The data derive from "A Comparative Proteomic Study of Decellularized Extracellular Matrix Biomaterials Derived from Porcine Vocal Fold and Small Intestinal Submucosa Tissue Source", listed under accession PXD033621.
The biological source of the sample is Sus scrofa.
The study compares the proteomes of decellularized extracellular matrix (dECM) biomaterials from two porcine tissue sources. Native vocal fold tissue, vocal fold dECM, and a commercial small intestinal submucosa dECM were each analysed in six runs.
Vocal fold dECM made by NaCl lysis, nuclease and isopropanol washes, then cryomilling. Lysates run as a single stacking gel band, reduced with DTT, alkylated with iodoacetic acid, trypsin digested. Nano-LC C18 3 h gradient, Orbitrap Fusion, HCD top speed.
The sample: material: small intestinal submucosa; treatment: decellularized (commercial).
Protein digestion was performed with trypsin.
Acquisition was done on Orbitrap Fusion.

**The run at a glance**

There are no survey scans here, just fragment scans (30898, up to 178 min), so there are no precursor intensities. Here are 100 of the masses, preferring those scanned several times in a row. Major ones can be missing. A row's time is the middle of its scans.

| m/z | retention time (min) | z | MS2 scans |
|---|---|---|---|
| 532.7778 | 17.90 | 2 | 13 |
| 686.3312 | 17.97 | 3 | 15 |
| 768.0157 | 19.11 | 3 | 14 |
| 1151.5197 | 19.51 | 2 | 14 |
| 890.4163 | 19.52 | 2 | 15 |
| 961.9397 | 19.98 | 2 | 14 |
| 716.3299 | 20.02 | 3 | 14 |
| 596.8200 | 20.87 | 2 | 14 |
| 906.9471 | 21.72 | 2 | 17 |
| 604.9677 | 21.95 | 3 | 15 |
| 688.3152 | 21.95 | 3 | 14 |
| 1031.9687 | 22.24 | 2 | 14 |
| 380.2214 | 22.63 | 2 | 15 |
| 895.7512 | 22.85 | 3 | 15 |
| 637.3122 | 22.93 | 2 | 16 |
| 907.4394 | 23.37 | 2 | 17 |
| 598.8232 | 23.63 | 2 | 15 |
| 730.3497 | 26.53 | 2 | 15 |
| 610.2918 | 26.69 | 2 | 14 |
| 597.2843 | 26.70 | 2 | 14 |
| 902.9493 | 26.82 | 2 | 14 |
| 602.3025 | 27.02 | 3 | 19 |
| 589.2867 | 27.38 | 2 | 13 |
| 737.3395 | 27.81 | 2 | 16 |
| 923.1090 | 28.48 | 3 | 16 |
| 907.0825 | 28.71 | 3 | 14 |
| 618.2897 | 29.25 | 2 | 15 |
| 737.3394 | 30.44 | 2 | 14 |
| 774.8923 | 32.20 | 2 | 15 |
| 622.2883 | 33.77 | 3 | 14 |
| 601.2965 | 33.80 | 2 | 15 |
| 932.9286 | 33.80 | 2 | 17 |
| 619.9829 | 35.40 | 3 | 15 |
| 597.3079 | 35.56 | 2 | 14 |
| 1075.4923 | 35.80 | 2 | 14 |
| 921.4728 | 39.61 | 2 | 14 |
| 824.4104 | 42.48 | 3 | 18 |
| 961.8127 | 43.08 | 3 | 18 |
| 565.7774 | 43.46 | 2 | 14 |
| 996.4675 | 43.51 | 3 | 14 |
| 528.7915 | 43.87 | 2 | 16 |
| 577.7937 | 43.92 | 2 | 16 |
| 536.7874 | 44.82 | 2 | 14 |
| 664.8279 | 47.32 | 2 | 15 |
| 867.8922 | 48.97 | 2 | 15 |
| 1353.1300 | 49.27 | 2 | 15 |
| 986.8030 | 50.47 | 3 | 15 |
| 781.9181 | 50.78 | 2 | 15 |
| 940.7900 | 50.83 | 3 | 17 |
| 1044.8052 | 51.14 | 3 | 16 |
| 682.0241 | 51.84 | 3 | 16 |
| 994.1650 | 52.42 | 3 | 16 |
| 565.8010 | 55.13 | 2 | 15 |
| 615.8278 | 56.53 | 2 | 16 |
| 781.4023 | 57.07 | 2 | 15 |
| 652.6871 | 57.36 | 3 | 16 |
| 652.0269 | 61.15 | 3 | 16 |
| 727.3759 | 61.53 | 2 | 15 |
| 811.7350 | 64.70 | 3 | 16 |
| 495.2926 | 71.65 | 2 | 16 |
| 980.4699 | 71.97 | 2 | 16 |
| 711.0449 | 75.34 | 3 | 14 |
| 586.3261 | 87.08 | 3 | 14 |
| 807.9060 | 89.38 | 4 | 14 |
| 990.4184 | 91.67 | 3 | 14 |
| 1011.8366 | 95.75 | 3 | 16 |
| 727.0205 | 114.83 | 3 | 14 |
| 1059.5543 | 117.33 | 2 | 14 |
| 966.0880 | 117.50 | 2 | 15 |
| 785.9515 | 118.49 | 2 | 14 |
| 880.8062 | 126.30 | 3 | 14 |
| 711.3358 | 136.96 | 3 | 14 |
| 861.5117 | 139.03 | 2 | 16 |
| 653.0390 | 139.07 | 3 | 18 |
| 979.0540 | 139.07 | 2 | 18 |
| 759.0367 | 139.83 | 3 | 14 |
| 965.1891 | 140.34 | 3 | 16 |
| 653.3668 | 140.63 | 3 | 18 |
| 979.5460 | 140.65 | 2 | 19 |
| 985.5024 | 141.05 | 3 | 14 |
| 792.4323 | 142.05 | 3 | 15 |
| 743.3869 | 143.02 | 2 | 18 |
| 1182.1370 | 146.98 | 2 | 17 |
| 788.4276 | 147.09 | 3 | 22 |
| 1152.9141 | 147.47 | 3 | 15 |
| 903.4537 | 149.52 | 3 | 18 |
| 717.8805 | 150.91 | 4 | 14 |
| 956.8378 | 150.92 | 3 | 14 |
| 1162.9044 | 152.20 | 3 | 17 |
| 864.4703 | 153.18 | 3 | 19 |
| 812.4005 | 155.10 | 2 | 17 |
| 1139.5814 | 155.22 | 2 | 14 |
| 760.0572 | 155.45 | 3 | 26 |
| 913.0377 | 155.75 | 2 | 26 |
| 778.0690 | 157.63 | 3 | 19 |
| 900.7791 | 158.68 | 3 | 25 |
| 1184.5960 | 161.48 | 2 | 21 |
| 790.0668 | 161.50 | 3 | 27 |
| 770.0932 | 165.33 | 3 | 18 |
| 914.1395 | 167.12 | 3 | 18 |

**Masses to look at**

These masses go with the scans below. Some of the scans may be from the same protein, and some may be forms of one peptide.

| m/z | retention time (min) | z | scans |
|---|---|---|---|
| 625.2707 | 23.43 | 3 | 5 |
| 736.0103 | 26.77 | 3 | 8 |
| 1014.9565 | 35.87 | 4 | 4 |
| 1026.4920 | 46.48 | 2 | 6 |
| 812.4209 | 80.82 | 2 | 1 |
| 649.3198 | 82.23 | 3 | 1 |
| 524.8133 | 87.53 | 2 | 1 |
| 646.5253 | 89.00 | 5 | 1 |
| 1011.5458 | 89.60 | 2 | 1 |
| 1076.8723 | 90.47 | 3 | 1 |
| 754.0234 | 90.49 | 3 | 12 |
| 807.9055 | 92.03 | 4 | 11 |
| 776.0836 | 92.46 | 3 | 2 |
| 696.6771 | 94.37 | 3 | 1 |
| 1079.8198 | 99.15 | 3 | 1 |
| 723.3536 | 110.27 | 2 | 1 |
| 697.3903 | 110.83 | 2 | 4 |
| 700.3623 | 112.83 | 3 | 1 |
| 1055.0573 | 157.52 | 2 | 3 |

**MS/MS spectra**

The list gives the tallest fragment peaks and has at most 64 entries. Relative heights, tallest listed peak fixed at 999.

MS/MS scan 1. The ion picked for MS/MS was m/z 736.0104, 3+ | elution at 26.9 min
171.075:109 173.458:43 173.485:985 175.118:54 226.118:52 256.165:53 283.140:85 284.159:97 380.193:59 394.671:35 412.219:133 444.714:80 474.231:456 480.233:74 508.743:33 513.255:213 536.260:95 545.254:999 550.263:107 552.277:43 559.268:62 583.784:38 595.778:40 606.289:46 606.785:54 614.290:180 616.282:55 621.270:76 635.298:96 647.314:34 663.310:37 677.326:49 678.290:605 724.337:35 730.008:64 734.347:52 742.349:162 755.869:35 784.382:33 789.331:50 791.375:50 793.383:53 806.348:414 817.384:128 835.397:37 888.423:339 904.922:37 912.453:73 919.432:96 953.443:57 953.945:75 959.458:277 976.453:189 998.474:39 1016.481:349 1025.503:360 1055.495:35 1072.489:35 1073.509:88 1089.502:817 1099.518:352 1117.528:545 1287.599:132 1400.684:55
Marked peaks: nothing assigned
Proposed peptide: no peptide assigned

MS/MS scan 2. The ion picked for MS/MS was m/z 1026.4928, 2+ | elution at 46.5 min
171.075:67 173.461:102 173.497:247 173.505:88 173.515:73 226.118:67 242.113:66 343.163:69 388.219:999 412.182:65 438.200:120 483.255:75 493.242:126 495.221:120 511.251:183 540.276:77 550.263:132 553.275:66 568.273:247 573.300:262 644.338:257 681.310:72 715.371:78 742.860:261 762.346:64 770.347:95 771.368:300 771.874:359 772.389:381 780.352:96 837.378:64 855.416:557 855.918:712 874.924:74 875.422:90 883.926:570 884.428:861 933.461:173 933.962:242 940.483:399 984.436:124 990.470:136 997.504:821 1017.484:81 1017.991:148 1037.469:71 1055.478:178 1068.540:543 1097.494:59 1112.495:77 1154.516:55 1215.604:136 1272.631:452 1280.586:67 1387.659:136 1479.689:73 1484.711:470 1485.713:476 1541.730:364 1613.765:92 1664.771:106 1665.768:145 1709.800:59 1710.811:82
Marked peaks:
1484.711,y13
742.860,y13^2
1541.730,y14
771.368,y14^2
1709.800,y16
855.416,y16^2
343.163,b4
511.251,b6
568.273,b7
493.242,b6-H2O
550.263,b7-H2O
483.255,a6
540.276,a7
1017.484,p-H2O^2
1017.991,p-NH3^2
226.118,internal PAG
771.874,y14^2 iso1
855.918,y16^2 iso1
1485.713,y13 iso1
1710.811,y16 iso1
Proposed peptide: AAEAPAGGQHIEIPSSC[+58.0055]ISR [about even]
From: PHD and RING finger domain-containing protein 1 (A0A4X1VY09), if the peptide is right

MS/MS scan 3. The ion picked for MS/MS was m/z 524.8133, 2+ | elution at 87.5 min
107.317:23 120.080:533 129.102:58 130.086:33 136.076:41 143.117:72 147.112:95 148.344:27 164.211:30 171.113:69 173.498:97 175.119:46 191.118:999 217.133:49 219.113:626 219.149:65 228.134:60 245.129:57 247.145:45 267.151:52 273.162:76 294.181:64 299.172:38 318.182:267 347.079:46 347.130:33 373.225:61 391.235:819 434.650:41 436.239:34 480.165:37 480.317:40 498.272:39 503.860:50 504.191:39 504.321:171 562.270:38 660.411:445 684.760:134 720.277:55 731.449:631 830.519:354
Marked peaks:
147.112,y1
294.181,y2
391.235,y3
504.321,y4
660.411,y6
731.449,y7
830.519,y8
219.113,b2
318.182,b3
129.102,y1-H2O
130.086,y1-NH3
373.225,y3-H2O
191.118,a2
143.117,internal VA-CO
171.113,internal VA
217.133,internal PF-CO
219.149,internal FV-CO
228.134,internal VAG
245.129,internal PF
247.145,internal FV
120.080,F immonium
Proposed peptide: AFVAGVLPFK [almost certain]
From: RNA 3'-terminal phosphate cyclase (RTCA, A0A8D0VCB0)

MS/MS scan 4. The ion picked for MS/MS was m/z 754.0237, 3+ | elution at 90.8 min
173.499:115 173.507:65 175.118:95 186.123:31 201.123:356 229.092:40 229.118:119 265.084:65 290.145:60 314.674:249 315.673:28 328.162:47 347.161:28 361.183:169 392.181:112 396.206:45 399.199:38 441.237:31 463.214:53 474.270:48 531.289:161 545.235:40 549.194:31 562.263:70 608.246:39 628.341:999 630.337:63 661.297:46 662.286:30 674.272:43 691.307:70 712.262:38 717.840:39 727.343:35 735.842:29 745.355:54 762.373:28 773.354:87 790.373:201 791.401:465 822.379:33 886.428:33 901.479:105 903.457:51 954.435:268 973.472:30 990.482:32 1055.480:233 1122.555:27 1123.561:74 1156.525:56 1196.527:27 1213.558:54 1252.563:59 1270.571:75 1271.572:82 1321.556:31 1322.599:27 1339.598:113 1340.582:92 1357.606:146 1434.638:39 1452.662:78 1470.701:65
Marked peaks:
175.118,y1
290.145,y2
361.183,y3
474.270,y4
531.289,y5
628.341,y6
314.674,y6^2
791.401,y7
396.206,y7^2
954.435,y8
1055.480,y9
1156.525,y10
1213.558,y11
1270.571,y12
1357.606,y13
1470.701,y14
735.842,y14^2
229.118,b2
392.181,b3
463.214,b4
691.307,b6
790.373,b7
903.457,b8
990.482,b9
1196.527,y11-NH3
1252.563,y12-H2O
1339.598,y13-H2O
1340.582,y13-NH3
674.272,b6-NH3
773.354,b7-NH3
886.428,b8-NH3
973.472,b9-NH3
201.123,a2
762.373,a7
229.092,internal NN
265.084,internal TM[+31.9898]
328.162,internal NNV
399.199,internal ANNV
1271.572,y12 iso1
Proposed peptide: DLYANNVLSGGTTM[+31.9898]YPGIADR [highly likely]
From: a variant or close relative of Actin, alpha skeletal muscle (ACTA1, P68137)

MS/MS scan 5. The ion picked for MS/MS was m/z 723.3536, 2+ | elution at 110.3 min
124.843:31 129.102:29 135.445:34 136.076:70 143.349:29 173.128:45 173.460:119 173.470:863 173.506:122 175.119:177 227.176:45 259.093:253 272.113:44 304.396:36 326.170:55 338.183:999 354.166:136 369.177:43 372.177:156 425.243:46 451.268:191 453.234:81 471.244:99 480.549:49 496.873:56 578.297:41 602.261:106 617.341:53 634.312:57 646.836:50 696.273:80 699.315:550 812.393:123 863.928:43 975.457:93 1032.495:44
Marked peaks:
175.119,y1
338.183,y2
451.268,y3
602.261,y4
699.315,y5
812.393,y6
975.457,y7
259.093,b2
372.177,b3
471.244,b4
634.312,b5
354.166,b3-H2O
453.234,b4-H2O
136.076,Y immonium
Proposed peptide: EEIVYLPC[+47.9847]IYR [highly likely]
From: Methanethiol oxidase (SELENBP1, A0A8D1G709)

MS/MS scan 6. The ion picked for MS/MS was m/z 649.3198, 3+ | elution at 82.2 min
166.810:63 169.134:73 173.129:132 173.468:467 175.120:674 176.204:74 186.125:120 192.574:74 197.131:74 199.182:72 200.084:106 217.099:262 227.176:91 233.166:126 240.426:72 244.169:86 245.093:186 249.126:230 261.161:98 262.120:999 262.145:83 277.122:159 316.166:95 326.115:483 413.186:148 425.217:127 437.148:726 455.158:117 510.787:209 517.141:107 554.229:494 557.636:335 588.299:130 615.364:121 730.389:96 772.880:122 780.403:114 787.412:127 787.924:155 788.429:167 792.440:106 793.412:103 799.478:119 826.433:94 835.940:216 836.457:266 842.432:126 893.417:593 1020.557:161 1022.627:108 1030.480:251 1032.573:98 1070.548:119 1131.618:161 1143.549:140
Marked peaks:
175.120,y1
326.115,y2
455.158,y3
554.229,y4
893.417,y7
1030.480,y8
1143.549,y9
262.120,b2
437.148,y3-H2O
245.093,b2-NH3
199.182,internal IL-CO
227.176,internal IL
Proposed peptide: FNVNNTILHPEIVEC[+47.9847]R [highly likely]
From: Xaa-Pro dipeptidase (PEPD, A0A8D0NEP1)

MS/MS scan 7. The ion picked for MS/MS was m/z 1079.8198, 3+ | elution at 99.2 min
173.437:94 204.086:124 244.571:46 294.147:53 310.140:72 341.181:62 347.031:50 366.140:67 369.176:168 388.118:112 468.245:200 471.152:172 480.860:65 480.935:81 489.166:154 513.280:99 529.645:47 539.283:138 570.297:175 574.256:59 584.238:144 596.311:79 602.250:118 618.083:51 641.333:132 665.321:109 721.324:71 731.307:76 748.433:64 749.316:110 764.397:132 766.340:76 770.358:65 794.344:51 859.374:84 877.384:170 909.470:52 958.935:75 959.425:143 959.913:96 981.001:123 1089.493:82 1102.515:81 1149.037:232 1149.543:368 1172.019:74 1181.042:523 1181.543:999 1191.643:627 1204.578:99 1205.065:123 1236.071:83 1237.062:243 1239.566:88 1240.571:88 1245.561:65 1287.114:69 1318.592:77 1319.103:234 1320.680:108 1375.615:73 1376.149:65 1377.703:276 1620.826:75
Marked peaks:
294.147,y2
1102.515,y9
1239.566,y10
958.935,y17^2
1181.042,y21^2
1318.592,y23^2
388.118,b3
489.166,b4
602.250,b5
749.316,b6
877.384,b7
909.470,y8-CH4SO
1149.037,y21-CH4SO^2
1172.019,y21-H2O^2
1236.071,y22-H2O^2
471.152,b4-H2O
584.238,b5-H2O
731.307,b6-H2O
859.374,b7-H2O
574.256,a5
721.324,a6
1149.543,y21-CH4SO^2 iso1
1181.543,y21^2 iso1
1240.571,y10 iso1
1319.103,y23^2 iso1
Proposed peptide: C[+58.0055]PETLFQPSFIGM[+31.9898]ESAGIHETTYNSIM[+15.9949]K [less likely]
From: Actin, alpha skeletal muscle (ACTA1, P68137), if the peptide is right

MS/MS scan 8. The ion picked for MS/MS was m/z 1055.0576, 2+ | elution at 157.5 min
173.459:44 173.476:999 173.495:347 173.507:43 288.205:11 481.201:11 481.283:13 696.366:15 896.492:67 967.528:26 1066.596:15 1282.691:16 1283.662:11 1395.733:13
Marked peaks:
288.205,y2
896.492,y8
967.528,y9
1066.596,y10
696.366,b7-H2O
Proposed peptide: DDLVASILSEVAPAPLDDLR [highly likely]
From: 1-phosphatidylinositol 4,5-bisphosphate phosphodiesterase (PLCB3, F1RQ08)

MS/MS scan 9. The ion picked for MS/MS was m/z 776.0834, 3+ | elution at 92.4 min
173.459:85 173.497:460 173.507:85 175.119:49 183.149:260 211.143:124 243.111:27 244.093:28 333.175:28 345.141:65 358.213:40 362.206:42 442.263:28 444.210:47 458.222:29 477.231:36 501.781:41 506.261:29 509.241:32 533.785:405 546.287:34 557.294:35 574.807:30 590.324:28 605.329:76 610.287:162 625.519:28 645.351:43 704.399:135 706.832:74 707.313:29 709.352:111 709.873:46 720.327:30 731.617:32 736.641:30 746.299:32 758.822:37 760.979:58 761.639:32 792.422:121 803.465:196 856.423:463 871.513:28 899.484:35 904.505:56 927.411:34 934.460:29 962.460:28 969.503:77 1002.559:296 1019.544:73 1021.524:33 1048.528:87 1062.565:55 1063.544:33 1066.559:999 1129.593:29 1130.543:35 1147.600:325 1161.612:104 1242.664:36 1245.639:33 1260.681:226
Marked peaks:
362.206,y3
509.241,y4
610.287,y5
709.352,y6
856.423,y7
969.503,y8
1066.559,y9
533.785,y9^2
590.324,y10^2
442.263,b4
605.329,b5
704.399,b6
803.465,b7
904.505,b8
1019.544,b9
1147.600,b10
1260.681,b11
546.287,y5-CH4SO
792.422,y7-CH4SO
1002.559,y9-CH4SO
501.781,y9-CH4SO^2
645.351,y11-H2O^2
211.143,b2-NH3
1129.593,b10-H2O
1242.664,b11-H2O
244.093,internal DQ
345.141,internal TDQ
358.213,internal PIF
444.210,internal VTDQ
458.222,internal TDQI
477.231,internal DVYV
506.261,internal KDVY
Proposed peptide: VKDVYVVTDQIPIFVTM[+15.9949]SQK [almost certain]
From: Transmembrane glycoprotein NMB (GPNMB, A0A4X1T3F0)

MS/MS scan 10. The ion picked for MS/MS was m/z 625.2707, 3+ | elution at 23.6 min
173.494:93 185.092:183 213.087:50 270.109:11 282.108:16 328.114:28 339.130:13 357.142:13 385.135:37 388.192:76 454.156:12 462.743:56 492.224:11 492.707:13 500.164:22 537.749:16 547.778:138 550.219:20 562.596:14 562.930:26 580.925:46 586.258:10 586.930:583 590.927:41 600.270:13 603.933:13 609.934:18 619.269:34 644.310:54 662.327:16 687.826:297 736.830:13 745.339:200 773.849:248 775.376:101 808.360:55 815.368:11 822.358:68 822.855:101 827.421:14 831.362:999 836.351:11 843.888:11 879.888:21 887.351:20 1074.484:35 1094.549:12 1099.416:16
Marked peaks: nothing assigned
Proposed peptide: unknown

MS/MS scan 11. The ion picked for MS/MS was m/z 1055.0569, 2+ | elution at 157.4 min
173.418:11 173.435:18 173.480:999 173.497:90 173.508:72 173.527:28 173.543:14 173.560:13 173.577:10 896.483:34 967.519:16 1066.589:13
The same precursor as scan 8 and at about the same time. Recurring here: that scan's y8, y9 and y10.
Marked peaks:
896.483,y8
967.519,y9
1066.589,y10
Proposed peptide: DDLVASILSEVAPAPLDDLR [about even]
From: 1-phosphatidylinositol 4,5-bisphosphate phosphodiesterase (PLCB3, F1RQ08), if the peptide is right

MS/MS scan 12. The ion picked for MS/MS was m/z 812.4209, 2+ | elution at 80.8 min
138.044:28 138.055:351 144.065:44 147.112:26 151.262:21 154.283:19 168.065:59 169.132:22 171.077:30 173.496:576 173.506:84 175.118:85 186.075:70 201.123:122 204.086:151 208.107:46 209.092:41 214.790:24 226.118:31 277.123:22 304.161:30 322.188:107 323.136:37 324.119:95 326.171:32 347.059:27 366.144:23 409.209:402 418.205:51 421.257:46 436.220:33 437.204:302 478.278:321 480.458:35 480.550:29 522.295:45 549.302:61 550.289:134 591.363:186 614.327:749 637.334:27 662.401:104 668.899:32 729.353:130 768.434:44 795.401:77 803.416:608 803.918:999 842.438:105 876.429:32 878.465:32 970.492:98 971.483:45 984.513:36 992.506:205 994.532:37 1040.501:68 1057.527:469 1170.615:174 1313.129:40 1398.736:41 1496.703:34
Marked peaks:
175.118,y1
304.161,y2
418.205,y3
614.327,y5
729.353,y6
842.438,y7
970.492,y8
1057.527,y9
1170.615,y10
1398.736,y12
226.118,b2
1040.501,y9-NH3
208.107,b2-H2O
209.092,b2-NH3
323.136,b3-H2O
324.119,b3-NH3
436.220,b4-H2O
437.204,b4-NH3
549.302,b5-H2O
550.289,b5-NH3
878.465,b8-NH3
992.506,b9-H2O
803.416,p-H2O^2
803.918,p-NH3^2
201.123,internal IS
326.171,internal PDI
Proposed peptide: QPDIISQLDPVNER [almost certain]
From: ATP-dependent RNA helicase A (DHX9, A0A8D1SV51)

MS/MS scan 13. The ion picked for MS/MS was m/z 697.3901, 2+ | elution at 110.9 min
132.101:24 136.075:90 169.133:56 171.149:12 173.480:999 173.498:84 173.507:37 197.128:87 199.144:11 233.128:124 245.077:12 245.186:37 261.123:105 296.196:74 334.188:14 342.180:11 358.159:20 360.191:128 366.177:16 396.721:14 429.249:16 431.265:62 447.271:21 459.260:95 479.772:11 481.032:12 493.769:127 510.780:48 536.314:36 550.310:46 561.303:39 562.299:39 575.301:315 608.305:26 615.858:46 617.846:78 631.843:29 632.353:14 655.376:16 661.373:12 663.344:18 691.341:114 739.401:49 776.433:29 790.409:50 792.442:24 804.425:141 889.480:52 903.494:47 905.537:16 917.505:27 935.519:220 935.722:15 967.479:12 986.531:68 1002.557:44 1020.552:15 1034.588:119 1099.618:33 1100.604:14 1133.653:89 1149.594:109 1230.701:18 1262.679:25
Marked peaks:
132.101,y1
245.186,y2
739.401,y6
935.519,y8
1034.588,y9
1133.653,y10
1230.701,y11
615.858,y11^2
261.123,b2
360.191,b3
459.260,b4
655.376,b6
792.442,b7
396.721,b7^2
1020.552,b9
510.780,b9^2
1149.594,b10
575.301,b10^2
1262.679,b11
631.843,b11^2
917.505,y8-H2O
342.180,b3-H2O
233.128,a2
431.265,a4
169.133,internal PV-CO
171.149,internal VV-CO
197.128,internal PV
199.144,internal VV
245.077,internal DE
296.196,internal PVV
334.188,internal PVH
358.159,internal LDE
366.177,internal HLD
447.271,internal PVHL
562.299,internal PVHLD
691.341,internal PVHLDE
136.075,Y immonium
Proposed peptide: YPVVPVHLDEII [almost certain]
From: Non-secretory ribonuclease-like (LOC102163838, A0A8D1GIP5)

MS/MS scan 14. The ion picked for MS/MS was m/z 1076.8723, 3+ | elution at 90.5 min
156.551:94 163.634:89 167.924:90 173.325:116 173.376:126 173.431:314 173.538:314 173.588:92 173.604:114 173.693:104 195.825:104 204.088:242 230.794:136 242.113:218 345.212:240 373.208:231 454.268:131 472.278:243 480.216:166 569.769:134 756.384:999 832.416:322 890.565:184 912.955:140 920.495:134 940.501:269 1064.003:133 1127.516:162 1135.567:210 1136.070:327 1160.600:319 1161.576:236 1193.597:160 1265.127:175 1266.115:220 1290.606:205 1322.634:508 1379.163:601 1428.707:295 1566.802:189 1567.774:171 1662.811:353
Marked peaks:
756.384,y6
940.501,y8
1160.600,y10
1662.811,y14
1135.567,y20^2
1265.127,y23^2
1322.634,y24^2
1379.163,y25^2
1428.707,y26^2
373.208,b4
472.278,b5
1566.802,b16
832.416,b17^2
242.113,b3-H2O
454.268,b5-H2O
1136.070,b22-H2O^2
345.212,a4
Proposed peptide: TTGIVLDSGDGVTHNVPIYEGYALP[+15.9949]HAIM[+15.9949]R [less likely]; or TTGIVLDSGDGVTHNVPIYEGYALPH[+15.9949]AIM[+15.9949]R [less likely]
The fragments leave the site open.
From: Actin, alpha skeletal muscle (ACTA1, P68137), if the peptide is right

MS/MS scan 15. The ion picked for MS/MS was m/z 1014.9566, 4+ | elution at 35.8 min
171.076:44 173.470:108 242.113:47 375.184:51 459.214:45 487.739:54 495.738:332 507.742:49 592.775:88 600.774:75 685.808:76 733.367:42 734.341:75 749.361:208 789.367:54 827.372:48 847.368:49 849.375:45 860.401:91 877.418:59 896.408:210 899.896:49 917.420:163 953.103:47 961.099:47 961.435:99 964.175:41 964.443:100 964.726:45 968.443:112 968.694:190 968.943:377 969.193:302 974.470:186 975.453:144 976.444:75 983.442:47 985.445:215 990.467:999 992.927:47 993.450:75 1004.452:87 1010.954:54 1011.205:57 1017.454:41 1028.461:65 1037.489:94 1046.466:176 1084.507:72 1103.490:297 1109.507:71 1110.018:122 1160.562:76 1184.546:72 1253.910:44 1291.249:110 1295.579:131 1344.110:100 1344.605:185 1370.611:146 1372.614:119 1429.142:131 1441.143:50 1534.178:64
Marked peaks: nothing assigned
Proposed peptide: unassigned

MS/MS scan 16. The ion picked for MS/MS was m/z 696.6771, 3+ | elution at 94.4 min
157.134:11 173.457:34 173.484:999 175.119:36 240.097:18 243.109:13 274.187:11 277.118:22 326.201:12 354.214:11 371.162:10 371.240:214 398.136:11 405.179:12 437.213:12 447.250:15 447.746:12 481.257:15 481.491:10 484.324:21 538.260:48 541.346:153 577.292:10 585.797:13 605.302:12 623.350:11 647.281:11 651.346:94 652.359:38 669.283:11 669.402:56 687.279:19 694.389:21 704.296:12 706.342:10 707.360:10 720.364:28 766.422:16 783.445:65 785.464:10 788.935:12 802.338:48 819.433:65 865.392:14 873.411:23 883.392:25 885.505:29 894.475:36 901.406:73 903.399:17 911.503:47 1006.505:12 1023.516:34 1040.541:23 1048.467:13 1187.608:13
Marked peaks:
175.119,y1
274.187,y2
371.240,y3
484.324,y4
541.346,y5
669.402,y6
783.445,y7
911.503,y8
1040.541,y9
1187.608,y10
538.260,b5
651.346,b6
802.338,b7
901.406,b8
1048.467,b9
354.214,y3-NH3
766.422,y7-NH3
894.475,y8-NH3
447.746,y8-NH3^2
1023.516,y9-NH3
585.797,y10-NH3^2
883.392,b8-H2O
623.350,a6
873.411,a8
243.109,internal QN
277.118,internal FE
398.136,internal C[+47.9847]VF
405.179,internal FEQ
437.213,internal LHDA
Proposed peptide: TLHDAIC[+47.9847]VFEQNQGLPVR [highly likely]
From: Amine oxidase (A0A480YBM4)

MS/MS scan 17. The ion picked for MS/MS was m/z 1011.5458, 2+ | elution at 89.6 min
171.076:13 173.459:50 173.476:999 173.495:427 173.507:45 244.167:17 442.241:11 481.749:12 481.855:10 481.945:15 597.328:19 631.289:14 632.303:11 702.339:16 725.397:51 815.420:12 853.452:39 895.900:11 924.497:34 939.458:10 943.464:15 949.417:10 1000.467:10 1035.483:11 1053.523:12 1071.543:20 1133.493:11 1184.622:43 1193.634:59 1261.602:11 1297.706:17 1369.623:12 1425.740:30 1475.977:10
Marked peaks:
244.167,y2
631.289,y5
702.339,y6
815.420,y7
943.464,y8
1071.543,y9
1184.622,y10
1297.706,y11
1425.740,y12
597.328,b6
725.397,b7
1053.523,y9-H2O
Proposed peptide: LVAGQQQILQQLAEEEPK [highly likely]
From: 1-phosphatidylinositol 4,5-bisphosphate phosphodiesterase (PLCB3, F1RQ08)

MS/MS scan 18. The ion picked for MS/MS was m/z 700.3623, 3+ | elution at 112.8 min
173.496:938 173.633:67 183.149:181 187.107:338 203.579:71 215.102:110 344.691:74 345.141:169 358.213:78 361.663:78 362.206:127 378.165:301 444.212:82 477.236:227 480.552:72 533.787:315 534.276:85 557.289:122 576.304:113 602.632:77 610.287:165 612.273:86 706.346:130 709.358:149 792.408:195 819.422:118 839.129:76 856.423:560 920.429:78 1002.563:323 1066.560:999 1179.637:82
Relative to scan 9, the neutral mass is about 227.16 Da lighter. The peaks in common include that scan's y3, y5, y6, y7, y9 and y9^2. Moved by the same mass: that scan's b4 to 215.102 (b2 here), b5 to 378.165 (b3 here), b6 to 477.236 (b4 here), b7 to 576.304 (b5 here), b10 to 920.429 (b8 here).
Marked peaks:
362.206,y3
610.287,y5
709.358,y6
856.423,y7
1066.560,y9
533.787,y9^2
1179.637,y10
215.102,b2
378.165,b3
477.236,b4
576.304,b5
920.429,b8
1002.563,y9-CH4SO
187.107,a2
345.141,internal TDQ
358.213,internal PIF
444.212,internal VTDQ
Proposed peptide: DVYVVTDQIPIFVTM[+15.9949]SQK [almost certain]
From: Transmembrane glycoprotein NMB (GPNMB, A0A4X1T3F0)

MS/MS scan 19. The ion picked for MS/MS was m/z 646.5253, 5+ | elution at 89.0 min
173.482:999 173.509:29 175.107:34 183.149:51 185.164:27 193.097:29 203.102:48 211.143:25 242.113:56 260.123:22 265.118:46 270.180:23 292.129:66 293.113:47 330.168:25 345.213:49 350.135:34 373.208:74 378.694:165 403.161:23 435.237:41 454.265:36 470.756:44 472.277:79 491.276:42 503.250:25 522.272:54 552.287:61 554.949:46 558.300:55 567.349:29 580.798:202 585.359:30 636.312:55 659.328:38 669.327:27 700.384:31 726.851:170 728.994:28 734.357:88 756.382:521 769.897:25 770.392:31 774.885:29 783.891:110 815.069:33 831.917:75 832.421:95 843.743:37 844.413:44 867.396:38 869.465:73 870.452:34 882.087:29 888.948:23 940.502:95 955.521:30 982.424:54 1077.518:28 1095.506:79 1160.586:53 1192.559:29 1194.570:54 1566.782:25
Marked peaks:
522.272,y4
659.328,y5
330.168,y5^2
756.382,y6
378.694,y6^2
869.465,y7
435.237,y7^2
940.502,y8
470.756,y8^2
552.287,y9^2
1160.586,y10
580.798,y10^2
726.851,y12^2
831.917,y14^2
554.949,y14^3
843.743,y23^3
882.087,y24^3
203.102,b2
260.123,b3
373.208,b4
472.277,b5
585.359,b6
700.384,b7
734.357,b15^2
1566.782,b16
783.891,b16^2
832.421,b17^2
636.312,y11-H2O^2
242.113,b3-H2O
454.265,b5-H2O
567.349,b6-H2O
774.885,b16-H2O^2
175.107,a2
345.213,a4
183.149,internal PI-CO
211.143,internal PI
265.118,internal YE-CO
270.180,internal GIV
292.129,internal GYA
293.113,internal YE
350.135,internal YEG
503.250,internal PIYE
Proposed peptide: TTGIVLDSGDGVTHNVPIYEGYALPHAIM[+31.9898]R [highly likely]
From: Actin, alpha skeletal muscle (ACTA1, P68137)

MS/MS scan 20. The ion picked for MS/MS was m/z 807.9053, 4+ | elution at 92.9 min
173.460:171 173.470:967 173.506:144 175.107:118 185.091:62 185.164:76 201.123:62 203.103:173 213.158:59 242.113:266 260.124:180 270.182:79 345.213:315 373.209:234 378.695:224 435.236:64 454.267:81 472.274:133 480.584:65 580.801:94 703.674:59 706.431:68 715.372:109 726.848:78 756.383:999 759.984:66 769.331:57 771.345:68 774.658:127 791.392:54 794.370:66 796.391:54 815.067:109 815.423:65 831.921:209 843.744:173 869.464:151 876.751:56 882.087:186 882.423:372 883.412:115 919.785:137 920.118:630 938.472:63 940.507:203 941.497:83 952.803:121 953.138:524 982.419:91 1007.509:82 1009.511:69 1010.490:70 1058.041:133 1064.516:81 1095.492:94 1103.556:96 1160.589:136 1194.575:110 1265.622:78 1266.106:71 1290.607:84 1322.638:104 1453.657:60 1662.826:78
Marked peaks:
435.236,y3
756.383,y6
378.695,y6^2
869.464,y7
940.507,y8
1103.556,y9
1160.589,y10
580.801,y10^2
726.848,y12^2
1662.826,y14
831.921,y14^2
938.472,y16^2
843.744,y23^3
1322.638,y24^2
882.087,y24^3
919.785,y25^3
952.803,y26^3
1009.511,y28^3
203.103,b2
260.124,b3
373.209,b4
472.274,b5
185.091,b2-H2O
242.113,b3-H2O
454.267,b5-H2O
175.107,a2
345.213,a4
185.164,internal IV-CO
201.123,internal VT
213.158,internal IV
270.182,internal GIV
882.423,y24^3 iso1
Proposed peptide: TTGIVLDSGDGVTHNVPIYEGYALP[+15.9949]HAIM[+15.9949]R [about even]; or TTGIVLDSGDGVTHNVPIYEGYALPH[+15.9949]AIM[+15.9949]R [less likely]; or TTGIVLDSGDGVTHNVPIYEGYALP[+15.9949]H[+15.9949]AIMR [less likely]
The fragments leave the site open.
From: Actin, alpha skeletal muscle (ACTA1, P68137), if the peptide is right

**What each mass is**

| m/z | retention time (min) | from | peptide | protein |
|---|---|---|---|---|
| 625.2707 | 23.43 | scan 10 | no label | - |
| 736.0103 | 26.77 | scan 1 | no label | - |
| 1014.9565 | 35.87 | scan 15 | no label | - |
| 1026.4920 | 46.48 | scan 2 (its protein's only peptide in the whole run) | AAEAPAGGQHIEIPSSC[+58.0055]ISR (uncertain) | PHD and RING finger domain-containing protein 1 (A0A4X1VY09), if the peptide is right (rests on one peptide) |
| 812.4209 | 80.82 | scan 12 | QPDIISQLDPVNER | DHX9 |
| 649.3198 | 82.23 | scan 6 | FNVNNTILHPEIVEC[+47.9847]R | PEPD |
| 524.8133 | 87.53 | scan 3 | AFVAGVLPFK | RTCA |
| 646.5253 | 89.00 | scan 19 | TTGIVLDSGDGVTHNVPIYEGYALPHAIM[+31.9898]R | ACTA1 |
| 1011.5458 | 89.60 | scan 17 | LVAGQQQILQQLAEEEPK | PLCB3 |
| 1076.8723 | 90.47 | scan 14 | TTGIVLDSGDGVTHNVPIYEGYALP[+15.9949]HAIM[+15.9949]R (only a guess) | ACTA1, if the peptide is right |
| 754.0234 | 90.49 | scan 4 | DLYANNVLSGGTTM[+31.9898]YPGIADR | a variant or close relative of ACTA1 |
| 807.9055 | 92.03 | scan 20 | TTGIVLDSGDGVTHNVPIYEGYALP[+15.9949]HAIM[+15.9949]R (only a guess) | ACTA1, if the peptide is right |
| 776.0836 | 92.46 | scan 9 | VKDVYVVTDQIPIFVTM[+15.9949]SQK | GPNMB |
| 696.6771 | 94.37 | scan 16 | TLHDAIC[+47.9847]VFEQNQGLPVR | Amine oxidase (A0A480YBM4) |
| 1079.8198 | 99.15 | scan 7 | C[+58.0055]PETLFQPSFIGM[+31.9898]ESAGIHETTYNSIM[+15.9949]K (only a guess) | ACTA1, if the peptide is right |
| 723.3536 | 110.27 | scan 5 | EEIVYLPC[+47.9847]IYR | SELENBP1 |
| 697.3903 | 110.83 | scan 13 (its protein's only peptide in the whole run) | YPVVPVHLDEII | Non-secretory ribonuclease-like (A0A8D1GIP5) (rests on one peptide) |
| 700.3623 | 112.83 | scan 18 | DVYVVTDQIPIFVTM[+15.9949]SQK | GPNMB |
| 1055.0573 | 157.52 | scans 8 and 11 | DDLVASILSEVAPAPLDDLR | PLCB3 |

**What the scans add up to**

- Scans 4 and 19: 2 peptides of Actin, alpha skeletal muscle (ACTA1, P68137) or of its close relatives. Scans 7, 14 and 20 may belong here too.
- Scans 8 and 17: 2 peptides of 1-phosphatidylinositol 4,5-bisphosphate phosphodiesterase (PLCB3, F1RQ08). These scans cover residues 944-963 and 1153-1170 of its 1237 residues. Scan 11 may belong here too.
- Scans 9 and 18: 2 peptides of Transmembrane glycoprotein NMB (GPNMB, A0A4X1T3F0). These scans cover residues 260-279 of its 587 residues.